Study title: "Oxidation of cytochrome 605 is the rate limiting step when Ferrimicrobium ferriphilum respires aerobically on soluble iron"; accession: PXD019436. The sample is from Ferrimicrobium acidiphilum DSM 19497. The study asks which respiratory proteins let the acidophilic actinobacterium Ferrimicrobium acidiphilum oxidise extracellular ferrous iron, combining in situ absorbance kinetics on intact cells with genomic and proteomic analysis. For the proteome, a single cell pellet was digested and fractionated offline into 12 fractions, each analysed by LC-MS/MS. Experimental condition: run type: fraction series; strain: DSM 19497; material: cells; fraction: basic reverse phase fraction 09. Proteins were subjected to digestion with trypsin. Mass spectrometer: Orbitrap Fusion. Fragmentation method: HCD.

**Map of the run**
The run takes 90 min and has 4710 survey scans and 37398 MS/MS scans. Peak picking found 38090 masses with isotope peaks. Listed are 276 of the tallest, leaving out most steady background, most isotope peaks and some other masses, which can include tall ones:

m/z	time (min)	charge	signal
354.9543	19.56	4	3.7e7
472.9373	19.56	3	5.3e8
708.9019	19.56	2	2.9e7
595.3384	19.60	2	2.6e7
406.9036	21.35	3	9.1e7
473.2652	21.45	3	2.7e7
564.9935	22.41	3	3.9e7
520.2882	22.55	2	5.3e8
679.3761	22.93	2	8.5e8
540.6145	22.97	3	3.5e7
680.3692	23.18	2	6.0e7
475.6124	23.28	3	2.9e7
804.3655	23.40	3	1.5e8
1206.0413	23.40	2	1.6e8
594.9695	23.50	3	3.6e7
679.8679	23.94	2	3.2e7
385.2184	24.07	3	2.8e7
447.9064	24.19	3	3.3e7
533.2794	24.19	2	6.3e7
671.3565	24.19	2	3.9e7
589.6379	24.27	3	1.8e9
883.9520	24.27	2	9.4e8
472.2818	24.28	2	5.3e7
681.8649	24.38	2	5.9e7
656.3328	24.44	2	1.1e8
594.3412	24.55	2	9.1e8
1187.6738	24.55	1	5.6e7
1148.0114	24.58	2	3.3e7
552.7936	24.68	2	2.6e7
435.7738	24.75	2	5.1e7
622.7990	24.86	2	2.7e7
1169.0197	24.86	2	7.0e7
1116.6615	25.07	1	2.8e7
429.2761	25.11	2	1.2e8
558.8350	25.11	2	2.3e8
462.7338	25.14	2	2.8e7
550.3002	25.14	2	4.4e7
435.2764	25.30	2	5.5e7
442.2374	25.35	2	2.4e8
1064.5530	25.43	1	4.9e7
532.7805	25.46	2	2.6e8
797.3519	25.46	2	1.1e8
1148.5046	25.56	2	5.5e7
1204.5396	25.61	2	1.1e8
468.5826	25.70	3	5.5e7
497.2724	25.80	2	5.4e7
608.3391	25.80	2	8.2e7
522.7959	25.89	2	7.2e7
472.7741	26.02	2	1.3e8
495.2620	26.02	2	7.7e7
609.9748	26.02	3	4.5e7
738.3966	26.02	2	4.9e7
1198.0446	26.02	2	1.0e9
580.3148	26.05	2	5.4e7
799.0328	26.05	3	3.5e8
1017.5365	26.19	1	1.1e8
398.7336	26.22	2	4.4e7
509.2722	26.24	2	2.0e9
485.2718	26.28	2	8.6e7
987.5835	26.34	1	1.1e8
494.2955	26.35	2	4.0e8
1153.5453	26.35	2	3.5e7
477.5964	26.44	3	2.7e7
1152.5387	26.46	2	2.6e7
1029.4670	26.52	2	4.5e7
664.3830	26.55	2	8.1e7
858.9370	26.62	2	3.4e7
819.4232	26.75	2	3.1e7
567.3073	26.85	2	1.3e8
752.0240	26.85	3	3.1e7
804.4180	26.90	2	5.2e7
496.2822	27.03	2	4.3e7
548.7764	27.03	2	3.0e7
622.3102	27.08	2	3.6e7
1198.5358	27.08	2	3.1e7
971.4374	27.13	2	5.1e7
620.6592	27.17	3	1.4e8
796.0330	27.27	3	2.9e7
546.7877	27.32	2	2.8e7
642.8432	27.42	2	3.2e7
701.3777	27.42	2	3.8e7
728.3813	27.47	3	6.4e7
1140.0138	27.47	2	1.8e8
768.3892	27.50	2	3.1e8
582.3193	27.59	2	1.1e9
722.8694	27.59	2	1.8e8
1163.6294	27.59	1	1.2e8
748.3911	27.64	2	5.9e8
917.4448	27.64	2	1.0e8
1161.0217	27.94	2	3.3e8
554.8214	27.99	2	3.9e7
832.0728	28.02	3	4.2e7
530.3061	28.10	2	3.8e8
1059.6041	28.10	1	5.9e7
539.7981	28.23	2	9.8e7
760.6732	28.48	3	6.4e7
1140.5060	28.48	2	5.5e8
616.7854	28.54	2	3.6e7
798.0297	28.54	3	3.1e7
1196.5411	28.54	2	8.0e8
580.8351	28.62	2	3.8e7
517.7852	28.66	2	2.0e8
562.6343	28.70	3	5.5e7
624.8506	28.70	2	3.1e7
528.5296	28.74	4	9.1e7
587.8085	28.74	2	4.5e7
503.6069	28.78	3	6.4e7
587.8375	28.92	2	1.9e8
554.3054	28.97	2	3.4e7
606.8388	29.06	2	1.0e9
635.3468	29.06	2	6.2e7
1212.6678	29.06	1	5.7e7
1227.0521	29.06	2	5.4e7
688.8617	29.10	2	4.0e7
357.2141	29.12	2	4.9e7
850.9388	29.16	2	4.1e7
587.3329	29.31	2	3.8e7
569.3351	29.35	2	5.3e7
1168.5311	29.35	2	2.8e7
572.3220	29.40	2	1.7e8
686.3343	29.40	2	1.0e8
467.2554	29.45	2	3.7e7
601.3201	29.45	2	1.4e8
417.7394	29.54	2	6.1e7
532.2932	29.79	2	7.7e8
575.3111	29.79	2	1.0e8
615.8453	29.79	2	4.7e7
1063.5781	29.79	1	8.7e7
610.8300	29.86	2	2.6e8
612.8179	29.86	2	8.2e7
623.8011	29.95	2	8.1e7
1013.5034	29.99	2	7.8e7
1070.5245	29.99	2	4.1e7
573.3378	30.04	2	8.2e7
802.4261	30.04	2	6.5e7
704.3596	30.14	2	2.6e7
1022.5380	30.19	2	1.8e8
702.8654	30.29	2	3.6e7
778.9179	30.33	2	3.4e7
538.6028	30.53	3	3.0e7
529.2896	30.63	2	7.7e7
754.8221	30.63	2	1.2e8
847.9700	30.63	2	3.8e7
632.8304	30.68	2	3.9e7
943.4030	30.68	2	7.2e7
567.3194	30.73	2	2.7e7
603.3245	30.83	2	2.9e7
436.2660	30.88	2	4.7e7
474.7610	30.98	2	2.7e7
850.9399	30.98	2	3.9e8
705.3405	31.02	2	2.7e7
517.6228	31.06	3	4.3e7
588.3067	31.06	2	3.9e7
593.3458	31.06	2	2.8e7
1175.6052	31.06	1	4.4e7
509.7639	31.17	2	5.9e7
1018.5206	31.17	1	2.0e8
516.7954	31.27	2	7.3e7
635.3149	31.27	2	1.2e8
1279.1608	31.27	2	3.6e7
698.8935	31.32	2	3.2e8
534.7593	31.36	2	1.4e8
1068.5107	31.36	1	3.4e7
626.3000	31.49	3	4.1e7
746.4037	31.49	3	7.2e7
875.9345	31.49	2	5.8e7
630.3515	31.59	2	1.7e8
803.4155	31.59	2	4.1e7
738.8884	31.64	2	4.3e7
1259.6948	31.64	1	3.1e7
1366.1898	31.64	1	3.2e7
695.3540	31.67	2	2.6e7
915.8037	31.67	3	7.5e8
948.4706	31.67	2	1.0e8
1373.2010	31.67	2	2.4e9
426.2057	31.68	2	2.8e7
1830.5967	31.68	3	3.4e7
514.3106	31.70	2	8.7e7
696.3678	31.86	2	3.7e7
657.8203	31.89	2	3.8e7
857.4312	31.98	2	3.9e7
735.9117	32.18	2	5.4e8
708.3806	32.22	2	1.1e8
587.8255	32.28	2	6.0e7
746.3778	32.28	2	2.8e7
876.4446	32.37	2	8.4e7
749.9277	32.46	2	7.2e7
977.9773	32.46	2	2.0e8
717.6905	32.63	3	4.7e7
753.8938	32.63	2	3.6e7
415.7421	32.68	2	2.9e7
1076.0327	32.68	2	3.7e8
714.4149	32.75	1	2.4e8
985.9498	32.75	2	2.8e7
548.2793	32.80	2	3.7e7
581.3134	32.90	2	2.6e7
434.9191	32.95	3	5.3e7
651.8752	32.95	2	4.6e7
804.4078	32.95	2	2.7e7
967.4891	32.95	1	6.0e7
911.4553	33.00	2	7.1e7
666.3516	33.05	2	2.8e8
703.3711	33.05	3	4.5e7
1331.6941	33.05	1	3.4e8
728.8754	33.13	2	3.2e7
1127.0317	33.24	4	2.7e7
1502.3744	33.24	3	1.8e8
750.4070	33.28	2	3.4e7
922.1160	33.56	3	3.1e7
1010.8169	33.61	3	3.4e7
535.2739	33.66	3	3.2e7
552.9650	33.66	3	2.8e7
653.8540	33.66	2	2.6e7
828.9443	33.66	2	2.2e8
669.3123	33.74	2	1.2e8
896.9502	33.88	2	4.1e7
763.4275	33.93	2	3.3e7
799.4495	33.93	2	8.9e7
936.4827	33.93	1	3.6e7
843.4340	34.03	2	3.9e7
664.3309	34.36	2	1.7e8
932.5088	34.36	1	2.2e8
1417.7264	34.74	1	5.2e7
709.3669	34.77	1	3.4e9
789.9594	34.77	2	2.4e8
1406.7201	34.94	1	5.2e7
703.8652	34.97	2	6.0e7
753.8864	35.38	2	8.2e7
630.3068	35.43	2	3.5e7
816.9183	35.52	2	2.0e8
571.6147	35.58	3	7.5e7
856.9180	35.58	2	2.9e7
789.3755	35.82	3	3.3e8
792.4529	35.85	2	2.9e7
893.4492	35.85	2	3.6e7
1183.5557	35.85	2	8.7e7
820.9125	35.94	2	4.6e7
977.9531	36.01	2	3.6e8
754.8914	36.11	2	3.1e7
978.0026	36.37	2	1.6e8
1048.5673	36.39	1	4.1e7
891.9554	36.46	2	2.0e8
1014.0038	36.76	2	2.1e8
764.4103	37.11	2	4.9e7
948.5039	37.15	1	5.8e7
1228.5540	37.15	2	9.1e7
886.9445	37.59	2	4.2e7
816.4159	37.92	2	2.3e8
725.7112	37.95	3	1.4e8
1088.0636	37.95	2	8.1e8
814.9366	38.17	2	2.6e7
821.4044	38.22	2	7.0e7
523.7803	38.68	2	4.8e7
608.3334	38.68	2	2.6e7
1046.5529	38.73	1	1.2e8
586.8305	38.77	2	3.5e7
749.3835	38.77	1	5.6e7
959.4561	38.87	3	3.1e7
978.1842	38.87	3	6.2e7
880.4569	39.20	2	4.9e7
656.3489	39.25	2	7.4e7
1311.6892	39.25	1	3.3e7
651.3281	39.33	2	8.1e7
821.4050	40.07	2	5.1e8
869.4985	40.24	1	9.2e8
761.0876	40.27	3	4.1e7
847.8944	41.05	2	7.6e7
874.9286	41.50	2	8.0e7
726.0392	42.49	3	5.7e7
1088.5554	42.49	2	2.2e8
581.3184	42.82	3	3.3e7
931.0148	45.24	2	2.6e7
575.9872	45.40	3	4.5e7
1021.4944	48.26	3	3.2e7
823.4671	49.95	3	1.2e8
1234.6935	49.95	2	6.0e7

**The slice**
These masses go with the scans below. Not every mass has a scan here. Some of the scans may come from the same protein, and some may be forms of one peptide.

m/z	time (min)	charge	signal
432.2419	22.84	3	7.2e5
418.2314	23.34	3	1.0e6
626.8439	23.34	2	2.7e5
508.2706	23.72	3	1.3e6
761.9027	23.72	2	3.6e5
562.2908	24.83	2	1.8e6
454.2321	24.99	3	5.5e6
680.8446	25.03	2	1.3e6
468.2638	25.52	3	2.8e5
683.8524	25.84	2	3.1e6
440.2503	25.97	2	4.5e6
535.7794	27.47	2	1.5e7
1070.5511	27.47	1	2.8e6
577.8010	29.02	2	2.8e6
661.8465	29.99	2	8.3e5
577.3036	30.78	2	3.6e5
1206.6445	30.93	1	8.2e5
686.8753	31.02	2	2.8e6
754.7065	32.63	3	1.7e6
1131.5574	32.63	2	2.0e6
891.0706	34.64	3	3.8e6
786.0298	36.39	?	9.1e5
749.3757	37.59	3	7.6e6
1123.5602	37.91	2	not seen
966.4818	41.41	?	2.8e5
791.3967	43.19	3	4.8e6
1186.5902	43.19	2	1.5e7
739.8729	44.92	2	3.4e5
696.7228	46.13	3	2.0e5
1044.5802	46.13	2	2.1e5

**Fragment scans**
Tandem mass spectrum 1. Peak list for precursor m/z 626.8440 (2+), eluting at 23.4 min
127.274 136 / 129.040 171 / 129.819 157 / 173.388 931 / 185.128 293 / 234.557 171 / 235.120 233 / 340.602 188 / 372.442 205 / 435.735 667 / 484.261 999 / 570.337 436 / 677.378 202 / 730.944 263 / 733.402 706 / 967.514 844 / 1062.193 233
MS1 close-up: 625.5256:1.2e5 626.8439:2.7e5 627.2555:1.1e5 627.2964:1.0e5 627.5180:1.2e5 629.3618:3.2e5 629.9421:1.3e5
Fragment annotation: 570.337 [y5], 733.402 [y6 +Y], 435.735 [y7++ +H], 967.514 [y8 +P], 484.261 [y8++], 185.128 [b2 +AL], 235.120 [int(PH)]
Interpretation: ALTPHYGPLQR
Match probability: 99%

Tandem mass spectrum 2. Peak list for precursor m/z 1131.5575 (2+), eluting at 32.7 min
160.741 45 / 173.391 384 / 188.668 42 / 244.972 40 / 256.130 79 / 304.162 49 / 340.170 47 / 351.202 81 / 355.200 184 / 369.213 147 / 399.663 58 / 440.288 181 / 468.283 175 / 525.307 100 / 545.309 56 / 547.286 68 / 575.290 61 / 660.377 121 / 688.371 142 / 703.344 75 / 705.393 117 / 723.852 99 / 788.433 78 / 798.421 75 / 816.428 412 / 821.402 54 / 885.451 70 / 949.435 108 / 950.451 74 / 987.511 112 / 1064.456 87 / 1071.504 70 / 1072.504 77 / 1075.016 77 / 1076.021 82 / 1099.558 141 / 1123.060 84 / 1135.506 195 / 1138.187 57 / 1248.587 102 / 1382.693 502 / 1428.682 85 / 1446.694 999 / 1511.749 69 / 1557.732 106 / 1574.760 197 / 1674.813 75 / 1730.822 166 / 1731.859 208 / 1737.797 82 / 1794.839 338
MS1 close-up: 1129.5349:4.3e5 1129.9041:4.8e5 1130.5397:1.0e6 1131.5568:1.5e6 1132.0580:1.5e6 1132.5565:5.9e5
Fragment annotation: 304.162 [y2 +ER], 545.309 [y4 +LQ], 949.435 [y8], 1064.456 [y9 +D], 1135.506 [y10 +A], 1248.587 [y11 +L], 1446.694 [y13 +PT], 723.852 [y13++], 1574.760 [y14 +Q], 1737.797 [y15 +Y], 1794.839 [y16 +G], 1075.016 [y20++], 369.213 [b4], 468.283 [b5 +V], 525.307 [b6 +G], 688.371 [b7 +Y], 816.428 [b8 +Q], 885.451 [y8-CH4SO], 1071.504 [y10-CH4SO], 1382.693 [y13-CH4SO], 1428.682 [y13-H2O], 1557.732 [y14-NH3], 351.202 [b4-H2O], 798.421 [b8-H2O], 440.288 [a5], 660.377 [a7], 788.433 [a8], 1099.558 [prec-CH4SO++], 1123.060 [prec-NH3++], 256.130 [int(PSA)], 355.200 [int(PSAV)], 1072.504 [y10-CH4SO 13C]
Interpretation: LPSAVGYQPTLADEM[Oxidation]GALQER
Match probability: 99%

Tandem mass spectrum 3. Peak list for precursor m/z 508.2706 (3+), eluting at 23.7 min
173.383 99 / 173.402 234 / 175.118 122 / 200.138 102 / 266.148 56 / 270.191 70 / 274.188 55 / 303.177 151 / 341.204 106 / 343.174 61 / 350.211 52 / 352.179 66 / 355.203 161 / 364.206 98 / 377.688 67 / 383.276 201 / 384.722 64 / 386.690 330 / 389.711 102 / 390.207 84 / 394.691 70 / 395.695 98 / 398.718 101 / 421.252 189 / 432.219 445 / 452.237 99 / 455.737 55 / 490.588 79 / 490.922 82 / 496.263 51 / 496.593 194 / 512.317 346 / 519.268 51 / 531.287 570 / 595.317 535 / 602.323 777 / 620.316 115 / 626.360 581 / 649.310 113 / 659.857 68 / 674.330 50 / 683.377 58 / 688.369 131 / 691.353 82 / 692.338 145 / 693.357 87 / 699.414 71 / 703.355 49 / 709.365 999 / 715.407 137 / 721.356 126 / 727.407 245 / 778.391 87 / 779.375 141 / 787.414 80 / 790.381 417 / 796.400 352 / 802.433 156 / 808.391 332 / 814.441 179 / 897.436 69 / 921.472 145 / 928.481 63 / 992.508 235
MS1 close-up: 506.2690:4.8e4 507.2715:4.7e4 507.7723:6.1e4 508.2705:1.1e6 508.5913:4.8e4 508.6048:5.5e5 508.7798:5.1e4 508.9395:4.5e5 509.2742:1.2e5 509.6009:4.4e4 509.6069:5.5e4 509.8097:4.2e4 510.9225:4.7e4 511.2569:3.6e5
Fragment annotation: 175.118 [y1 +R], 274.188 [y2 +V], 421.252 [y3 +F], 595.317 [y5 +SS], 709.365 [y6 +N], 796.400 [y7 +S], 897.436 [y8 +T], 270.191 [b2 +RL], 383.276 [b3 +L], 512.317 [b4 +E], 626.360 [b5 +N], 727.407 [b6 +T], 364.206 [b6++], 814.441 [b7 +S], 928.481 [b8 +N], 691.353 [y6-H2O], 692.338 [y6-NH3], 778.391 [y7-H2O], 779.375 [y7-NH3], 355.203 [b6-H2O++], 398.718 [b7-H2O++], 455.737 [b8-H2O++], 699.414 [a6]
Interpretation: RLLENTSNSSFVR
Match probability: 99%

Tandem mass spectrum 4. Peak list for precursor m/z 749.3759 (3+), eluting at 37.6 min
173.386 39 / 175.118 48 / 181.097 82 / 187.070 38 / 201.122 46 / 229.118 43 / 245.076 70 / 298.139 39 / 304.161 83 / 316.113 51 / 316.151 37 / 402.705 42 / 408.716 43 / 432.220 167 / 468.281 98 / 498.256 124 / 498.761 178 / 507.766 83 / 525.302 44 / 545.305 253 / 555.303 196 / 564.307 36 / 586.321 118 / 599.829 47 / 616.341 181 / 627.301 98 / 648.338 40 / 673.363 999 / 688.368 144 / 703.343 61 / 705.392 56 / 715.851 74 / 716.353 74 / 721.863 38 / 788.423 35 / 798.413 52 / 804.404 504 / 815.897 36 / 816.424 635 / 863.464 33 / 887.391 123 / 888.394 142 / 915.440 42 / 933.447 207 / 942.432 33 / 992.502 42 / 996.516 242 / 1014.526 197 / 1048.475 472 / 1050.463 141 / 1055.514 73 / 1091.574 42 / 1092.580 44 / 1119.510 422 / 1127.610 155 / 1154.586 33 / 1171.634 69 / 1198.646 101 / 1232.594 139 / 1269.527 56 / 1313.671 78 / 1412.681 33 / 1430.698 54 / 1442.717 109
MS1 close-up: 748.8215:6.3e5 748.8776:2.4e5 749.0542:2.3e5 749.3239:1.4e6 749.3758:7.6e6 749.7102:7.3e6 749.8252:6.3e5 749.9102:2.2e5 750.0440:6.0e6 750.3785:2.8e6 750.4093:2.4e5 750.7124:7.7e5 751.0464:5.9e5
Relative to scan 2, the neutral mass is about 15.99 Da lighter. Recurring here: that scan's b5, b6, b7, b8, y2 and y4. Moved by the same mass: scan 2's y8 to 933.447, y9 to 1048.475, y10 to 1119.510, y11 to 1232.594, y13 to 1430.698.
Fragment annotation: 175.118 [y1 +R], 304.161 [y2 +E], 432.220 [y3 +Q], 545.305 [y4 +L], 616.341 [y5 +A], 673.363 [y6 +G], 804.404 [y7 +M], 402.705 [y7++], 933.447 [y8 +E], 1048.475 [y9 +D], 1119.510 [y10 +A], 1232.594 [y11 +L], 1430.698 [y13 +PT], 715.851 [y13++], 468.281 [b5], 525.302 [b6 +G], 688.368 [b7 +Y], 816.424 [b8 +Q], 1014.526 [b10 +PT], 1127.610 [b11 +L], 1198.646 [b12 +A], 1313.671 [b13 +D], 1442.717 [b14 +E], 915.440 [y8-H2O], 1412.681 [y13-H2O], 798.413 [b8-H2O], 996.516 [b10-H2O], 187.070 [int(AD)], 245.076 [int(DE)], 316.113 [int(ADE)], 498.256 [int(PTLAD)], 627.301 [int(PTLADE)], 716.353 [y13++ 13C]
Interpretation: LPSAVGYQPTLADEMGALQER
Match probability: 90%
Alternatives: PLSAVGYQPTLADEMGALQER (prob. 5%)

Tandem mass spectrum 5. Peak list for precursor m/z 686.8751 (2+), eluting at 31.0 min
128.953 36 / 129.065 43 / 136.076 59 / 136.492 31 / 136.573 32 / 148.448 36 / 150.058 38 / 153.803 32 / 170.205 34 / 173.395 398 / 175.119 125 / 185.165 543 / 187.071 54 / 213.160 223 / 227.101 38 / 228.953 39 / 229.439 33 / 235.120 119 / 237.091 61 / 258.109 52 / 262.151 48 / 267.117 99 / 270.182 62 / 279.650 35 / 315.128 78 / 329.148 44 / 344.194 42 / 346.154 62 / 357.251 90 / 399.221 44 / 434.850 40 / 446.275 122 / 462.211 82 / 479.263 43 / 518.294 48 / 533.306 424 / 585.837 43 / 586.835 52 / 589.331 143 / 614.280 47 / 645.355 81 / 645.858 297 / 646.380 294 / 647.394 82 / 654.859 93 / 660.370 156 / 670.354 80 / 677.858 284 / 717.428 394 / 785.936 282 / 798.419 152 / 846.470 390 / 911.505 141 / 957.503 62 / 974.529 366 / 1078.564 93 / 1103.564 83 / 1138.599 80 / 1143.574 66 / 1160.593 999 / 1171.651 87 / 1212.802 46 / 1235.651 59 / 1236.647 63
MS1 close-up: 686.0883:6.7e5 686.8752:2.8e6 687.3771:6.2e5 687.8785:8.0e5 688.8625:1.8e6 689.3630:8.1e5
Fragment annotation: 175.119 [y1 +R], 262.151 [y2 +S], 446.275 [y4 +AL], 533.306 [y5 +S], 717.428 [y7 +AI], 846.470 [y8 +E], 974.529 [y9 +Q], 1103.564 [y10 +Q[Deamidated]], 1160.593 [y11 +G], 213.160 [b2 +IV], 270.182 [b3 +G], 399.221 [b4 +Q[Deamidated]], 957.503 [y9-NH3], 1143.574 [y11-NH3], 185.165 [a2], 187.071 [int(GQ[Deamidated])], 258.109 [int(Q[Deamidated]Q)], 329.148 [int(QEA)]
Interpretation: IVGQ[Deamidated]QEAISALSR
Match probability: 99%

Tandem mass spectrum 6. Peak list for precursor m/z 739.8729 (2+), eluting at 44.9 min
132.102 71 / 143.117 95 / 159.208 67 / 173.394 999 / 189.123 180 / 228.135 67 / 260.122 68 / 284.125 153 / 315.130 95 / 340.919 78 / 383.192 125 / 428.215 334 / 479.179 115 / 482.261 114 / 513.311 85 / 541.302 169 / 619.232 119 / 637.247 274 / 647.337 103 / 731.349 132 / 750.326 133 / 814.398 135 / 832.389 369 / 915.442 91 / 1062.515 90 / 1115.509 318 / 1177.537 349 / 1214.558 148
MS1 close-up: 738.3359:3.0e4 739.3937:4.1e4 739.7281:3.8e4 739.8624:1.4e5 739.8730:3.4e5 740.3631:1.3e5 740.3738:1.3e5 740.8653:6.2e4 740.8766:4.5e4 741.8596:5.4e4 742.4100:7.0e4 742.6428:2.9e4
Fragment annotation: 132.102 [y1 +I], 189.123 [y2 +G], 228.135 [b2 +IN], 428.215 [b4 +AE], 541.302 [b5 +I], 814.398 [b8 +SAD], 915.442 [b9 +T], 1062.515 [b10 +F], 1177.537 [b11 +D], 647.337 [y6-H2O], 315.130 [int(NAE)], 479.179 [int(DTFD)]
Interpretation: INAEISADTFDLGI
Match probability: 99%

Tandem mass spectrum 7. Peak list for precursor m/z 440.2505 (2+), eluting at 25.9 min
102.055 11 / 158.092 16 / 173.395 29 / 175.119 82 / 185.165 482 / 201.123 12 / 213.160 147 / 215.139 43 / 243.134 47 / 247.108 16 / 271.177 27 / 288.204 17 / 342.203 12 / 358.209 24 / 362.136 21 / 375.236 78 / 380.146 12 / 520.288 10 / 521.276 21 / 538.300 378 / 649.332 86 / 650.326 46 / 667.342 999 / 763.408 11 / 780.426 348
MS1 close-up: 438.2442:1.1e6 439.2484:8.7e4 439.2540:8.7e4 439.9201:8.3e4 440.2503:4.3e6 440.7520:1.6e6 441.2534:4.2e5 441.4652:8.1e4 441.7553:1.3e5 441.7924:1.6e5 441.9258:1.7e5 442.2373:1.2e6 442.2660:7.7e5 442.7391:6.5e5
Fragment annotation: 175.119 [y1 +R], 288.204 [y2 +L], 375.236 [y3 +S], 538.300 [y4 +Y], 667.342 [y5 +E], 780.426 [y6 +L], 213.160 [b2 +VL], 342.203 [b3 +E], 158.092 [y1-NH3], 271.177 [y2-NH3], 358.209 [y3-NH3], 520.288 [y4-H2O], 521.276 [y4-NH3], 649.332 [y5-H2O], 185.165 [a2], 201.123 [int(SL)], 215.139 [int(LE-CO)], 243.134 [int(LE)], 362.136 [int(EYS-H2O)], 380.146 [int(EYS)], 102.055 [immonium E]
Interpretation: VLEYSLR
Match probability: 99%

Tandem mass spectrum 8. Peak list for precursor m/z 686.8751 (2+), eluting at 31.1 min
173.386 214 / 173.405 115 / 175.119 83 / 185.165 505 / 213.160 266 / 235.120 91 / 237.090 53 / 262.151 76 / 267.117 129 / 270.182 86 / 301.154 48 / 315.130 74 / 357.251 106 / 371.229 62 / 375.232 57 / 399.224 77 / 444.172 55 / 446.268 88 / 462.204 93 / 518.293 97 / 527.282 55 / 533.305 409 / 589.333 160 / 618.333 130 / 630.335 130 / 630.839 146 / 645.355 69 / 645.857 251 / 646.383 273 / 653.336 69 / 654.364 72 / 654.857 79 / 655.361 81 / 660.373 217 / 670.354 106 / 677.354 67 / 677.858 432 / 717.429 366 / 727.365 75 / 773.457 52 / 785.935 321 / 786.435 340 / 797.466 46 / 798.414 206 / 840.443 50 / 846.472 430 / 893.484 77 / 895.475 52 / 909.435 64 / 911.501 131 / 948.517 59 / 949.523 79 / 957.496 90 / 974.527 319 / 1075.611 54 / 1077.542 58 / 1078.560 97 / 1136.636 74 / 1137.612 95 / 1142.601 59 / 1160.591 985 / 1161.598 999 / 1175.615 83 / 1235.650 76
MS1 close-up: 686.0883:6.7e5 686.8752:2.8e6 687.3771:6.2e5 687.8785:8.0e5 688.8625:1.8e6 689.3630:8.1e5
Same precursor as scan 5 and at about the same time. The peaks in common include that scan's y1, y2, y4, y5, y7, y8, y9 and y11.
Fragment annotation: 175.119 [y1 +R], 262.151 [y2 +S], 375.232 [y3 +L], 446.268 [y4 +A], 533.305 [y5 +S], 646.383 [y6 +I], 717.429 [y7 +A], 846.472 [y8 +E], 974.527 [y9 +Q], 1160.591 [y11 +GQ[Deamidated]], 630.335 [y12++ +V], 213.160 [b2 +IV], 270.182 [b3 +G], 399.224 [b4 +Q[Deamidated]], 527.282 [b5 +Q], 727.365 [b7 +EA], 840.443 [b8 +I], 957.496 [y9-NH3], 185.165 [a2], 371.229 [a4], 315.130 [int(GQ[Deamidated]Q)], 444.172 [int(GQ[Deamidated]QE)], 630.839 [y12++ 13C], 1161.598 [y11 13C]
Interpretation: IVGQ[Deamidated]QEAISALSR
Match probability: 99%

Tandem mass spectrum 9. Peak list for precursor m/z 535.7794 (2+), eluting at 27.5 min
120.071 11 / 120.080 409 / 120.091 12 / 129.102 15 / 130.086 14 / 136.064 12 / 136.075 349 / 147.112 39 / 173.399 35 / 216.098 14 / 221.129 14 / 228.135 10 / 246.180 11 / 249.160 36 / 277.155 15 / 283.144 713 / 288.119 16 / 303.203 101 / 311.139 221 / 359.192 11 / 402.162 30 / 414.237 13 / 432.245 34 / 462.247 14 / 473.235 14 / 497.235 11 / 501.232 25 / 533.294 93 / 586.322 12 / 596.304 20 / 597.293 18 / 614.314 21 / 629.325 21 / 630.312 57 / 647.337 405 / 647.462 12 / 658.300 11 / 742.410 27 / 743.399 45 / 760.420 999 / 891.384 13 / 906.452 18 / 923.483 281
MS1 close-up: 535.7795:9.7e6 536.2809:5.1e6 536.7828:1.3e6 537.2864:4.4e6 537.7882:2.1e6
Fragment annotation: 147.112 [y1 +K], 246.180 [y2 +V], 303.203 [y3 +G], 432.245 [y4 +E], 533.294 [y5 +T], 647.337 [y6 +N], 760.420 [y7 +I], 923.483 [y8 +Y], 462.247 [y8++], 311.139 [b2 +FY], 129.102 [y1-H2O], 130.086 [y1-NH3], 414.237 [y4-H2O], 629.325 [y6-H2O], 630.312 [y6-NH3], 742.410 [y7-H2O], 743.399 [y7-NH3], 283.144 [a2], 216.098 [int(NT)], 228.135 [int(IN)], 249.160 [int(YI-CO)], 277.155 [int(YI)], 288.119 [int(TEG)], 402.162 [int(NTEG)], 120.080 [immonium F], 136.075 [immonium Y]
Interpretation: FYINTEGVK
Match probability: 99%

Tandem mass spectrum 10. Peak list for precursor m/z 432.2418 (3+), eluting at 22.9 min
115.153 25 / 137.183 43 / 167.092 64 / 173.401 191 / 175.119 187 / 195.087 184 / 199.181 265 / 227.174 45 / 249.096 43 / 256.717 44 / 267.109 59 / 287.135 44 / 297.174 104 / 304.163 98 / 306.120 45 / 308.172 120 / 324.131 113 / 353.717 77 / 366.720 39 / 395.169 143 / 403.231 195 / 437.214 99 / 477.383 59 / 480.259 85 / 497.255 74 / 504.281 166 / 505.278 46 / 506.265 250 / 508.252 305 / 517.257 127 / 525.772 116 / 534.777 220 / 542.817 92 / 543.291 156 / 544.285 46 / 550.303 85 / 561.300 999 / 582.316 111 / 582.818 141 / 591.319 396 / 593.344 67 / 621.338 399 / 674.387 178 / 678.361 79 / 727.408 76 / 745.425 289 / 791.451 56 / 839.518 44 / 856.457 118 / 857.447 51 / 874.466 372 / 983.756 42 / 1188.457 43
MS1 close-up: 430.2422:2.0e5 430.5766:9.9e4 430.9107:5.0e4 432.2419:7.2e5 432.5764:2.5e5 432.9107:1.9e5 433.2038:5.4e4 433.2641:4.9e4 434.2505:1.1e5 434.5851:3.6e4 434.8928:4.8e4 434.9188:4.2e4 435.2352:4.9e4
Fragment annotation: 175.119 [y1 +R], 304.163 [y2 +E], 403.231 [y3 +V], 504.281 [y4 +T], 561.300 [y5 +G], 674.387 [y6 +I], 745.425 [y7 +A], 874.466 [y8 +E], 506.265 [y9++ +H], 534.777 [y10++ +G], 591.319 [y11++ +L], 227.174 [b2 +IL], 550.303 [b5 +GHE], 621.338 [b6 +A], 791.451 [b8 +IG], 287.135 [y2-NH3], 543.291 [y5-H2O], 727.408 [y7-H2O], 856.457 [y8-H2O], 857.447 [y8-NH3], 497.255 [y9-H2O++], 525.772 [y10-H2O++], 582.316 [y11-H2O++], 199.181 [a2], 593.344 [a6], 167.092 [int(GH-CO)], 195.087 [int(GH)], 267.109 [int(HE)], 306.120 [int(GHE-H2O)], 308.172 [int(LGH)], 324.131 [int(GHE)], 395.169 [int(GHEA)], 437.214 [int(LGHE)], 582.818 [y11-H2O++ 13C]
Interpretation: ILGHEAIGTVER
Match probability: 99%

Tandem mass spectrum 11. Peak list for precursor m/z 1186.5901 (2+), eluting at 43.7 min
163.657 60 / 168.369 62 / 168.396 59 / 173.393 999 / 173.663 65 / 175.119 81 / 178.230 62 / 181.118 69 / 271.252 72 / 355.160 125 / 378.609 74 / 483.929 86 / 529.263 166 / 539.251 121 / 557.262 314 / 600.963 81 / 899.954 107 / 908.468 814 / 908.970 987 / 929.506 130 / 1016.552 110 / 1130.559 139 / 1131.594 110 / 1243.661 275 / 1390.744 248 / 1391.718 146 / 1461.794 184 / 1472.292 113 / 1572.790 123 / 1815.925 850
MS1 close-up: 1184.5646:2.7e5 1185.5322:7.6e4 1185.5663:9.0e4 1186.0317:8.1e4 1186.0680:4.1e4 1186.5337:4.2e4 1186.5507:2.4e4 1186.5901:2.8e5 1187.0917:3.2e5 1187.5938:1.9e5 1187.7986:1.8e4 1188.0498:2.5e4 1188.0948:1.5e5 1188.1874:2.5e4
Fragment annotation: 175.119 [y1 +R], 929.506 [y9], 1016.552 [y10 +S], 1130.559 [y11 +N], 1243.661 [y12 +L], 1390.744 [y13 +F], 1461.794 [y14 +A], 1815.925 [y17 +PEQ], 908.468 [y17++], 557.262 [b6], 1572.790 [y15-NH3], 899.954 [y17-NH3++], 539.251 [b6-H2O], 529.263 [a6], 355.160 [int(PEQ)], 908.970 [y17++ 13C]
Interpretation: GDLDGVPEQAFLNSGGIEDVLAR
Match probability: 90%

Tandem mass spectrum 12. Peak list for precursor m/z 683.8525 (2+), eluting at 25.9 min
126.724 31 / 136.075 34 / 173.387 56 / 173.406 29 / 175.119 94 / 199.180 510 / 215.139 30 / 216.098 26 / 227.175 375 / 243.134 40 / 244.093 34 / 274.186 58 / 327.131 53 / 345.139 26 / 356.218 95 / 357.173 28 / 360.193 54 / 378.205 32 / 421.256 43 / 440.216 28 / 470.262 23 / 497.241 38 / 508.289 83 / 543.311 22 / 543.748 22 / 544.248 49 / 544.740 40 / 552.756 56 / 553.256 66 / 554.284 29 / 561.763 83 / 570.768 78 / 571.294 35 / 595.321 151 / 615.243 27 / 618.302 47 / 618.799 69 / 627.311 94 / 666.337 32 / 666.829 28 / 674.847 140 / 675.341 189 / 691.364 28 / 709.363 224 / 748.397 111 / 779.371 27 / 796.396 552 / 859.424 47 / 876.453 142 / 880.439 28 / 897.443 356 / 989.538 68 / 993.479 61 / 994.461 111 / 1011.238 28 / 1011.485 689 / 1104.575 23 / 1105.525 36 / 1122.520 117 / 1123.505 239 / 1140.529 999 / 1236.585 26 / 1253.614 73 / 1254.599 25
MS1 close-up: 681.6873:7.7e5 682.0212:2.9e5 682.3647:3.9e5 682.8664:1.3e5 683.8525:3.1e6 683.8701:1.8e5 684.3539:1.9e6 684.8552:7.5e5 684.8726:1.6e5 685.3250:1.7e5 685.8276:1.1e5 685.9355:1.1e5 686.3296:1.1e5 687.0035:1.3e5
Compared with scan 3, this peptide measures about 156.10 Da lighter. The peaks in common include scan 3's y1, y2, y3, y5, y6, y7 and y8. Moved by the same mass: that scan's b3 to 227.175 (b2 here), b4 to 356.218 (b3 here), b5 to 470.262 (b4 here).
Fragment annotation: 175.119 [y1 +R], 274.186 [y2 +V], 421.256 [y3 +F], 508.289 [y4 +S], 595.321 [y5 +S], 709.363 [y6 +N], 796.396 [y7 +S], 897.443 [y8 +T], 1011.485 [y9 +N], 1140.529 [y10 +E], 570.768 [y10++], 1253.614 [y11 +L], 627.311 [y11++], 227.175 [b2 +LL], 356.218 [b3 +E], 470.262 [b4 +N], 859.424 [b8], 779.371 [y7-NH3], 440.216 [y8-H2O++], 993.479 [y9-H2O], 994.461 [y9-NH3], 497.241 [y9-H2O++], 1122.520 [y10-H2O], 1123.505 [y10-NH3], 561.763 [y10-H2O++], 1236.585 [y11-NH3], 618.302 [y11-H2O++], 618.799 [y11-NH3++], 554.284 [b5-NH3], 199.180 [a2], 674.847 [prec-H2O++], 675.341 [prec-NH3++], 215.139 [int(LE-CO)], 216.098 [int(NT)], 243.134 [int(LE)], 244.093 [int(EN)], 327.131 [int(ENT-H2O)], 345.139 [int(ENT)]
Interpretation: LLENTSNSSFVR
Match probability: 99%

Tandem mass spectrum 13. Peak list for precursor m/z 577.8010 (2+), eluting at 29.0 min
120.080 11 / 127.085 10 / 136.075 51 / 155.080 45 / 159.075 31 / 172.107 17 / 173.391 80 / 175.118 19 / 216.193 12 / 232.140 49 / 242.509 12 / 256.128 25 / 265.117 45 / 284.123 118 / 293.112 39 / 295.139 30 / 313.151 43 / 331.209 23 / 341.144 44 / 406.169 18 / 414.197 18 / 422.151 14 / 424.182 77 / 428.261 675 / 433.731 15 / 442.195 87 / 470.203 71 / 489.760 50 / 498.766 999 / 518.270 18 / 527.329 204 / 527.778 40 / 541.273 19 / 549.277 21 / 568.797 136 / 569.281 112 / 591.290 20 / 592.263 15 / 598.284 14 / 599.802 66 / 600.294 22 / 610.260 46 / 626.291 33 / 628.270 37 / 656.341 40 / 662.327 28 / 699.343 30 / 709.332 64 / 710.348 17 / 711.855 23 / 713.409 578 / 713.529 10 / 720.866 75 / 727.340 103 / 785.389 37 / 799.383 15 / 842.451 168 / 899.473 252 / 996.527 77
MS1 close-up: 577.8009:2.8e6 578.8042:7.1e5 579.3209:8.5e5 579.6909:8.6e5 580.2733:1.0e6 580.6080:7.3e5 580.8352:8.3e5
Fragment annotation: 175.118 [y1 +R], 232.140 [y2 +G], 331.209 [y3 +V], 428.261 [y4 +P], 527.329 [y5 +V], 713.409 [y6 +W], 842.451 [y7 +E], 899.473 [y8 +G], 996.527 [y9 +P], 498.766 [y9++], 159.075 [b2 +TG], 256.128 [b3 +P], 313.151 [b4 +G], 442.195 [b5 +E], 628.270 [b6 +W], 727.340 [b7 +V], 489.760 [y9-H2O++], 518.270 [y10-H2O++], 295.139 [b4-H2O], 424.182 [b5-H2O], 610.260 [b6-H2O], 709.332 [b7-H2O], 414.197 [a5], 699.343 [a7], 568.797 [prec-H2O++], 569.281 [prec-NH3++], 127.085 [int(GP-CO)], 155.080 [int(GP)], 284.123 [int(PGE)], 341.144 [int(GPGE)], 470.203 [int(PGEW)]
Interpretation: TGPGEWVPVGR
Match probability: 99%

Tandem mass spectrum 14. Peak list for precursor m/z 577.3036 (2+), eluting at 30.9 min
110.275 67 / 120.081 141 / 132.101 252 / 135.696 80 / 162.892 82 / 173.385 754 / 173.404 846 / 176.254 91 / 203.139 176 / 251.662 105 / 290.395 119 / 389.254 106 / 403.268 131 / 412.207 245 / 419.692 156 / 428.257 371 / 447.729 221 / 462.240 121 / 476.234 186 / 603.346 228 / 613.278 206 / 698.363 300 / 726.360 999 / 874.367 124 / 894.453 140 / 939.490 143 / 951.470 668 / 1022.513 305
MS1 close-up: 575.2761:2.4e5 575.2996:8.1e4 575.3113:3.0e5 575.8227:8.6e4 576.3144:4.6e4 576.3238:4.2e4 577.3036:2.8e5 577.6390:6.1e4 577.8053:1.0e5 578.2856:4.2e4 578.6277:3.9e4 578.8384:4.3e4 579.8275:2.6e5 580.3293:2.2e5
Fragment annotation: 132.101 [y1 +L], 203.139 [y2 +A], 428.257 [y5 +PAG], 613.278 [b6], 726.360 [b7 +L], 412.207 [b8++ +P], 894.453 [b9 +A], 447.729 [b9++], 951.470 [b10 +G], 476.234 [b10++], 1022.513 [b11 +A], 698.363 [a7], 120.081 [immonium F]
Interpretation: AFEHAGLPAGAL
Match probability: 99%

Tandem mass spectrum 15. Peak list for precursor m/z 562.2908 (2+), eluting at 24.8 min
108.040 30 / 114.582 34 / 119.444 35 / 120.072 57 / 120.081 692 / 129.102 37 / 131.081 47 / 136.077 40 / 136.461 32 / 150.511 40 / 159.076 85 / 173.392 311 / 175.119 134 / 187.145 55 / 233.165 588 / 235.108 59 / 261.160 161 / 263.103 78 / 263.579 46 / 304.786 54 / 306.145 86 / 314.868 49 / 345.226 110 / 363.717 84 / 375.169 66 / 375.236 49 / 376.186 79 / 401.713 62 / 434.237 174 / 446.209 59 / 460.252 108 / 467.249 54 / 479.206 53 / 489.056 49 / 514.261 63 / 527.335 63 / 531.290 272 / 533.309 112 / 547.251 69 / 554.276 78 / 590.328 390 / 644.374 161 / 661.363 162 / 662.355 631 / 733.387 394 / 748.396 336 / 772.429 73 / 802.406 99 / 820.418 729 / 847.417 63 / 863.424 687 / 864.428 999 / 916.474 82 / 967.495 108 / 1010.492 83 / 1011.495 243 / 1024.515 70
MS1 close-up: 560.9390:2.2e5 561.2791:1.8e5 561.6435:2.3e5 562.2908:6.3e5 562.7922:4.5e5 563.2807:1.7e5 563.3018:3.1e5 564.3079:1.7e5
Fragment annotation: 175.119 [y1 +R], 434.237 [y4 +ATS], 533.309 [y5 +V], 590.328 [y6 +G], 661.363 [y7 +A], 748.396 [y8 +S], 863.424 [y9 +D], 1010.492 [y10 +F], 261.160 [b2 +LF], 376.186 [b3 +D], 233.165 [a2], 120.081 [immonium F]
Interpretation: LFDSAGVATSR
Match probability: 99%

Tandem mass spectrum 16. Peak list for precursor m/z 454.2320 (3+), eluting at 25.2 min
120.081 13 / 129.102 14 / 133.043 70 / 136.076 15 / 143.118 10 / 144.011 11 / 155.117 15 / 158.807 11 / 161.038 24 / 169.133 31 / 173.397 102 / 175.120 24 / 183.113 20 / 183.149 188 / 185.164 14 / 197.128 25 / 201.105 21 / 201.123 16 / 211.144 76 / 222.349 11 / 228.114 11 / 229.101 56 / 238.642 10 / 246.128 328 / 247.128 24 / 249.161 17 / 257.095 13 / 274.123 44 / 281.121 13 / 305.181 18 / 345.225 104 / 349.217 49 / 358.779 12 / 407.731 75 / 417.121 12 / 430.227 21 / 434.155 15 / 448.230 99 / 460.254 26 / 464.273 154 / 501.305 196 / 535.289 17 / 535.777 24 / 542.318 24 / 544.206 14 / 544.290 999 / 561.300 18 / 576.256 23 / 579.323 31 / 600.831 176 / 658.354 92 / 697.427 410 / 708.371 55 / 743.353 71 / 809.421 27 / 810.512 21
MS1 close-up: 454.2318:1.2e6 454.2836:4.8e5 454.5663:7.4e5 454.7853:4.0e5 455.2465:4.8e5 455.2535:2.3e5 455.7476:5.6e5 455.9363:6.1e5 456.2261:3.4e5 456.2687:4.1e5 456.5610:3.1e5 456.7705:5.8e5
Fragment annotation: 175.120 [y1 +R], 345.225 [y3 +GL], 460.254 [y4 +D], 561.300 [y5 +T], 658.354 [y6 +P], 407.731 [y7++ +R], 464.273 [y8++ +L], 544.290 [y9++ +C[Carbamidomethyl]], 600.831 [y10++ +I], 274.123 [b2 +C[Carbamidomethyl]I], 434.155 [b3 +C[Carbamidomethyl]], 535.289 [y9-H2O++], 535.777 [y9-NH3++], 133.043 [a1], 246.128 [a2], 448.230 [prec-H2O+++], 430.227 [int(C[Carbamidomethyl]LR)]
Interpretation: C[Carbamidomethyl]IC[Carbamidomethyl]LRPTDGLR
Match probability: 99%

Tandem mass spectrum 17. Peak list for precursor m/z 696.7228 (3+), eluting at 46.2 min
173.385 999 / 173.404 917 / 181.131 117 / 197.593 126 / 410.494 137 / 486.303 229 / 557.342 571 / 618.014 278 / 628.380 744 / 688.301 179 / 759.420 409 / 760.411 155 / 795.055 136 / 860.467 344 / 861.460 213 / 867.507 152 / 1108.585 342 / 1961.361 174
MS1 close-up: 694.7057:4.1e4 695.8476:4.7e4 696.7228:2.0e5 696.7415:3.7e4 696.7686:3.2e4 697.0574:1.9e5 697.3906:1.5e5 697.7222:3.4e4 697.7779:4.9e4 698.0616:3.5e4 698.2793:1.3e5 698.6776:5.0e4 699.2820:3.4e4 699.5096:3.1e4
Fragment annotation: 486.303 [y4], 557.342 [y5 +A], 628.380 [y6 +A], 759.420 [y7 +M], 860.467 [y8 +T], 1108.585 [y10 +FT]
Interpretation: LSPVSLNGVIFTTMAATPLR
Match probability: 90%

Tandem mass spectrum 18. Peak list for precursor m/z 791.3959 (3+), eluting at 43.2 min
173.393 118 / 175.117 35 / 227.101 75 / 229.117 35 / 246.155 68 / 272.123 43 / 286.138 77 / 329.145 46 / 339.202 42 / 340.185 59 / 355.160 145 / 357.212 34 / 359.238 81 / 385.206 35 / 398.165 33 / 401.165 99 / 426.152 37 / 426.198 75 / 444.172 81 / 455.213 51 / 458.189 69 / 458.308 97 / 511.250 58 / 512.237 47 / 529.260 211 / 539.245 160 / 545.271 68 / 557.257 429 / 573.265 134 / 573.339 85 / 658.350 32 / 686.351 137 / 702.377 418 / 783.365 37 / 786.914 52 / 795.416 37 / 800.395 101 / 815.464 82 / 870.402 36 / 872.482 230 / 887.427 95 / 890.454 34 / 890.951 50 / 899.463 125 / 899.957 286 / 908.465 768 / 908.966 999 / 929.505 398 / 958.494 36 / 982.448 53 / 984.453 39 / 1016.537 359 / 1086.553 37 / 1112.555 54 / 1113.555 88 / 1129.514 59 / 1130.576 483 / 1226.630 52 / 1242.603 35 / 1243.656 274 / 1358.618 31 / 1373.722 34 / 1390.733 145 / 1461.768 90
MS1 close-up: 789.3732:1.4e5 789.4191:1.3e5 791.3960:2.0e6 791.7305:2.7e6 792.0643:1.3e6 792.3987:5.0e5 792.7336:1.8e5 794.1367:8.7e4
Same neutral mass as scan 11, in a different charge state. Recurring here: scan 11's y1, y9, y10, y11, y12, y13, y14 and y17++.
Fragment annotation: 175.117 [y1 +R], 246.155 [y2 +A], 359.238 [y3 +L], 458.308 [y4 +V], 573.339 [y5 +D], 702.377 [y6 +E], 815.464 [y7 +I], 872.482 [y8 +G], 929.505 [y9 +G], 1016.537 [y10 +S], 1130.576 [y11 +N], 1243.656 [y12 +L], 1390.733 [y13 +F], 1461.768 [y14 +A], 795.416 [y15++ +Q], 908.465 [y17++ +PE], 286.138 [b3 +GDL], 401.165 [b4 +D], 458.189 [b5 +G], 557.257 [b6 +V], 982.448 [b10], 1129.514 [b11 +F], 1242.603 [b12 +L], 1112.555 [y11-H2O], 1113.555 [y11-NH3], 1226.630 [y12-NH3], 1373.722 [y13-NH3], 786.914 [y15-NH3++], 899.463 [y17-H2O++], 899.957 [y17-NH3++], 539.245 [b6-H2O], 529.260 [a6], 227.101 [int(PE)], 229.117 [int(DL)], 272.123 [int(DGV)], 329.145 [int(EQA)], 355.160 [int(PEQ)], 385.206 [int(LDGV)], 426.198 [int(PEQA)], 573.265 [int(PEQAF)], 686.351 [int(PEQAFL)], 908.966 [y17++ 13C]
Interpretation: GDLDGVPEQAFLNSGGIEDVLAR
Match probability: 99%

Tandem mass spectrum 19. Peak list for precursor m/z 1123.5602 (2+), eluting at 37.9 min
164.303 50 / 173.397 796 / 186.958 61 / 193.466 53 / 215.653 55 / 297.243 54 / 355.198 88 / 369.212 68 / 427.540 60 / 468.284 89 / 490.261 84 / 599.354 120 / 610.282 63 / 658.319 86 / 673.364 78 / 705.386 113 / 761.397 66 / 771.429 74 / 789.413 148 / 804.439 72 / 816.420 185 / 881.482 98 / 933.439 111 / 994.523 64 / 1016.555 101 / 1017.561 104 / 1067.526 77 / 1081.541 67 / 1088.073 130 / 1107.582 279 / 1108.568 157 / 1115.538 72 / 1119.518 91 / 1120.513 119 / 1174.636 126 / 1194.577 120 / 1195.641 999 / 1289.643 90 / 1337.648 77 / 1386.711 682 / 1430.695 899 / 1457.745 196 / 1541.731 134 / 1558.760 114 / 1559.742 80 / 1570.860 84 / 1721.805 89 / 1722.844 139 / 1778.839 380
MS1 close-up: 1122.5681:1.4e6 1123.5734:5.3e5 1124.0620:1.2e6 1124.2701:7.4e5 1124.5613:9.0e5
The same neutral mass as scan 4, at another charge and at about the same time. Recurring here: that scan's b5, b8, y6, y8, y10 and y13.
Fragment annotation: 673.364 [y6], 933.439 [y8 +EM], 1119.518 [y10 +AD], 1430.695 [y13 +PTL], 1558.760 [y14 +Q], 1721.805 [y15 +Y], 1778.839 [y16 +G], 369.212 [b4], 468.284 [b5 +V], 816.420 [b8 +GYQ], 658.319 [y12-H2O++], 1541.731 [y14-NH3], 355.198 [int(PSAV)], 1120.513 [y10 13C]
Interpretation: LPSAVGYQPTLADEMGALQER
Match probability: 90%

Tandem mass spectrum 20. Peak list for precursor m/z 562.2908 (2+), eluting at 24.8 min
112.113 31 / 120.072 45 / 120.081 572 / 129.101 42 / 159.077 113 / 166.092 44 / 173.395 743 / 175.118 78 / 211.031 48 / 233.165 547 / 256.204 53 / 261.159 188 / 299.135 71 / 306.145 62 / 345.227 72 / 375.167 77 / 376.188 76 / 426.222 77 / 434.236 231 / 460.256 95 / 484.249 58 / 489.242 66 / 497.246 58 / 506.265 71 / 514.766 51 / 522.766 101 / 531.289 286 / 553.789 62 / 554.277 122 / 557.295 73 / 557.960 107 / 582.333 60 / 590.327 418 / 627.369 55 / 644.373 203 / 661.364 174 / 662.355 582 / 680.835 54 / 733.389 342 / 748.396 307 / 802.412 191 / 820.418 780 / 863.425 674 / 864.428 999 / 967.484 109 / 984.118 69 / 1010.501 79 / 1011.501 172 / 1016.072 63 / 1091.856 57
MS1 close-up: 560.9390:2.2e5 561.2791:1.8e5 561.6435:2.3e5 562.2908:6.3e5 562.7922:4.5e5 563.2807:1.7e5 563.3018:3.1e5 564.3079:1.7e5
Same precursor as scan 15 and at about the same time. The peaks in common include scan 15's b3, y1, y4, y6, y7, y8, y9 and y10.
Fragment annotation: 175.118 [y1 +R], 434.236 [y4 +ATS], 590.327 [y6 +GV], 661.364 [y7 +A], 748.396 [y8 +S], 863.425 [y9 +D], 1010.501 [y10 +F], 261.159 [b2 +LF], 376.188 [b3 +D], 233.165 [a2], 120.081 [immonium F]
Interpretation: LFDSAGVATSR
Match probability: 99%

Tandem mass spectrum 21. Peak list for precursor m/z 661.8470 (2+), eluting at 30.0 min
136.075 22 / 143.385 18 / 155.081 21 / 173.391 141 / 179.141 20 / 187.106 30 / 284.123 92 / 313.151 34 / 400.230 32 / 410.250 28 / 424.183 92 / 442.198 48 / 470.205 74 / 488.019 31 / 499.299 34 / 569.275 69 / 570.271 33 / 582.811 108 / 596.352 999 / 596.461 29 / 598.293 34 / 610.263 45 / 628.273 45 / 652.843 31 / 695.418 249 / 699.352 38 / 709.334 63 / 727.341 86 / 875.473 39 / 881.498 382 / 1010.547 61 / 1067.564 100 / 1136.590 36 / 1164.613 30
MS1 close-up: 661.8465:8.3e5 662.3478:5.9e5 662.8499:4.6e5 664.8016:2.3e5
Against scan 13, this peptide measures about 168.09 Da heavier. Shared peaks include scan 13's b4, b5, b6 and b7. Shifted by that mass: that scan's y2 to 400.230 (y4 here), y3 to 499.299 (y5 here), y4 to 596.352 (y6 here), y5 to 695.418 (y7 here), y6 to 881.498 (y8 here).
Fragment annotation: 187.106 [y2 +PA], 400.230 [y4 +GR], 499.299 [y5 +V], 596.352 [y6 +P], 695.418 [y7 +V], 881.498 [y8 +W], 1010.547 [y9 +E], 1067.564 [y10 +G], 1164.613 [y11 +P], 582.811 [y11++], 313.151 [b4], 442.198 [b5 +E], 628.273 [b6 +W], 727.341 [b7 +V], 1136.590 [b11], 424.183 [b5-H2O], 610.263 [b6-H2O], 709.334 [b7-H2O], 652.843 [prec-H2O++], 155.081 [int(GP)], 284.123 [int(PGE)], 410.250 [int(PVGR)], 470.205 [int(PGEW)], 569.275 [int(PGEWV)]
Interpretation: TGPGEWVPVGRPA
Match probability: 99%

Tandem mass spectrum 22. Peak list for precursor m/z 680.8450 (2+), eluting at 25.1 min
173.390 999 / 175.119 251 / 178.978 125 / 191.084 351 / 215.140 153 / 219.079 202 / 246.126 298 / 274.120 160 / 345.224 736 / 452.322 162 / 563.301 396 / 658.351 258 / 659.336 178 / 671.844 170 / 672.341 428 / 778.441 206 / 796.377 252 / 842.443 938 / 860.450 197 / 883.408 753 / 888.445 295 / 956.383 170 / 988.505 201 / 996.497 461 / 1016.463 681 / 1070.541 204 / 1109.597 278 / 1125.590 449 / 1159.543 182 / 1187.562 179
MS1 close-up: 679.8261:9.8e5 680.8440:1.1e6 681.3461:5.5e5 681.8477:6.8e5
Same neutral mass as scan 16, in a different charge state and at about the same time. Shared peaks include scan 16's b2, y1, y3 and y6.
Fragment annotation: 175.119 [y1 +R], 345.224 [y3 +GL], 658.351 [y6 +PTD], 274.120 [b2 +C[Carbamidomethyl]I], 1016.463 [b8], 1070.541 [y9-NH3], 246.126 [a2], 671.844 [prec-H2O++]
Interpretation: C[Carbamidomethyl]IC[Carbamidomethyl]LRPTDGLR
Match probability: 90%

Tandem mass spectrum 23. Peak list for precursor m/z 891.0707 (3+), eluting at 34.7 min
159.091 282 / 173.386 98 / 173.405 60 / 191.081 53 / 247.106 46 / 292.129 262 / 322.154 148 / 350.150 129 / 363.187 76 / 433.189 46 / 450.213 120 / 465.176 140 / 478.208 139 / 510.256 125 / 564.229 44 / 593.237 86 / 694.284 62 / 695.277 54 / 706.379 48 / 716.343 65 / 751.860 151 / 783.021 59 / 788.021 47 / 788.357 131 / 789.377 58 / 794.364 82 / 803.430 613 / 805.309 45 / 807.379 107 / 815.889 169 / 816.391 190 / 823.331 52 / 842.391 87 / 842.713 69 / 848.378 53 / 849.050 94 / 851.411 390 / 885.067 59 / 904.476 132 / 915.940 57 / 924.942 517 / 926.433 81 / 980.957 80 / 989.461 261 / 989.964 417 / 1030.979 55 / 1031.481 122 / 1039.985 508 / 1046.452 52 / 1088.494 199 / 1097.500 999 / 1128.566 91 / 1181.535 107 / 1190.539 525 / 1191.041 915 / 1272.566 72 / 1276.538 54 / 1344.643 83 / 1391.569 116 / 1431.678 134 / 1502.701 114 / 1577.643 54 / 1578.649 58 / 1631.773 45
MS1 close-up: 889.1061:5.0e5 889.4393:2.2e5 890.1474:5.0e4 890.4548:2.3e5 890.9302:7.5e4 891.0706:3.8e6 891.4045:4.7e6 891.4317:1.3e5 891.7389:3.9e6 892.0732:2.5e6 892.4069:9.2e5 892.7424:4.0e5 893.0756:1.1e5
Fragment annotation: 363.187 [y3 +TDK], 510.256 [y4 +F], 706.379 [y6 +PV], 803.430 [y7 +P], 904.476 [y8 +T], 1128.566 [y10 +SH], 1344.643 [y12 +SE], 1431.678 [y13 +S], 716.343 [y13++], 1502.701 [y14 +A], 751.860 [y14++], 815.889 [y15++ +Q], 851.411 [y16++ +A], 924.942 [y17++ +F], 989.461 [y18++ +E], 1039.985 [y19++ +T], 1097.500 [y20++ +D], 1190.539 [y21++ +W], 848.378 [y22+++ +Y], 292.129 [b3 +GAY], 478.208 [b4 +W], 593.237 [b5 +D], 694.284 [b6 +T], 823.331 [b7 +E], 807.379 [y15-NH3++], 915.940 [y17-H2O++], 980.957 [y18-NH3++], 1030.979 [y19-H2O++], 1031.481 [y19-NH3++], 1088.494 [y20-H2O++], 1181.535 [y21-H2O++], 805.309 [b7-H2O], 450.213 [a4], 885.067 [prec-H2O+++], 322.154 [int(YW-CO)], 350.150 [int(YW)], 465.176 [int(YWD)], 159.091 [immonium W], 816.391 [y15++ 13C], 989.964 [y18++ 13C], 1191.041 [y21++ 13C]
Interpretation: GAYWDTEFAQASSESHTPPVFTDK
Match probability: 99%

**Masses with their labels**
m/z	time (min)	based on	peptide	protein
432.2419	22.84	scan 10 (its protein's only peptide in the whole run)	ILGHEAIGTVER	adh (rests on one peptide)
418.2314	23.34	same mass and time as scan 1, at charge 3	ALTPHYGPLQR	rocA2
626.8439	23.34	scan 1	ALTPHYGPLQR	rocA2
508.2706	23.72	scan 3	RLLENTSNSSFVR	rocA2
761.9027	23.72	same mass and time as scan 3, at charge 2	RLLENTSNSSFVR	rocA2
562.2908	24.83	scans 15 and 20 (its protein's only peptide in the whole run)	LFDSAGVATSR	NfeD-like C-terminal domain-containing protein (A0A0D8FYM3) (rests on one peptide)
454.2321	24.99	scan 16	C[Carbamidomethyl]IC[Carbamidomethyl]LRPTDGLR	atpD1
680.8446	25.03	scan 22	C[Carbamidomethyl]IC[Carbamidomethyl]LRPTDGLR	atpD1
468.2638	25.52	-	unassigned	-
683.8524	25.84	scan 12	LLENTSNSSFVR	rocA2
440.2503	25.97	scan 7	VLEYSLR	clpC1
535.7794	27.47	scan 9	FYINTEGVK	Uncharacterized protein (A0A0D8FU33)
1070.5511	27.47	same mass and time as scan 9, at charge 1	FYINTEGVK	Uncharacterized protein (A0A0D8FU33)
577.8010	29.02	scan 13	TGPGEWVPVGR	ydbC1
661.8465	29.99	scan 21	TGPGEWVPVGRPA	ydbC1
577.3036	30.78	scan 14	AFEHAGLPAGAL	rocA2
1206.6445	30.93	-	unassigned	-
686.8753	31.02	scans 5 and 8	IVGQ[Deamidated]QEAISALSR	clpC1
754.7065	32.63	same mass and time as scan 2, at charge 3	LPSAVGYQPTLADEM[Oxidation]GALQER	atpD1
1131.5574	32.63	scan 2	LPSAVGYQPTLADEM[Oxidation]GALQER	atpD1
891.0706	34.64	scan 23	GAYWDTEFAQASSESHTPPVFTDK	rocA2
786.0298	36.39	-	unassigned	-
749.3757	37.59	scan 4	LPSAVGYQPTLADEMGALQER	atpD1
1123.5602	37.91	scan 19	LPSAVGYQPTLADEMGALQER	atpD1
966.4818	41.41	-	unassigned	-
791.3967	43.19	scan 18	GDLDGVPEQAFLNSGGIEDVLAR	atpD1
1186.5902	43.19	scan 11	GDLDGVPEQAFLNSGGIEDVLAR	atpD1
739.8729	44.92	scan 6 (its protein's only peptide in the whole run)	INAEISADTFDLGI	Uncharacterized protein (A0A0D8FUY4) (rests on one peptide)
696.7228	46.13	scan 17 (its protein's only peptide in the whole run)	LSPVSLNGVIFTTMAATPLR	PBP domain-containing protein (A0A0D8FYS0) (rests on one peptide)
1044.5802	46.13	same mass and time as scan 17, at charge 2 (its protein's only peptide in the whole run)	LSPVSLNGVIFTTMAATPLR	PBP domain-containing protein (A0A0D8FYS0) (rests on one peptide)

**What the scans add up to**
- Scans 1, 3, 12, 14 and 23: 5 peptides of L-glutamate gamma-semialdehyde dehydrogenase (rocA2, A0A0D8FUP3). These scans cover residues 198-208, 303-326, 418-430 and 678-689 of its 984 residues.
- Scans 2, 4, 11, 16, 18, 19 and 22: 3 peptides of ATP synthase subunit beta (atpD1, A0A0D8FYN2). These scans cover residues 73-83, 282-302 and 454-476 of its 482 residues.
- Scans 5, 7 and 8: 2 peptides of ATP-dependent Clp protease ATP-binding subunit ClpC1 (clpC1, A0A0D8FUM5). These scans cover residues 100-106 and 530-542 of its 842 residues.
- Scans 13 and 21: 2 peptides of Putative oxidoreductase YdbC (ydbC1, A0A0D8FVS5). These scans cover residues 94-106 of its 284 residues.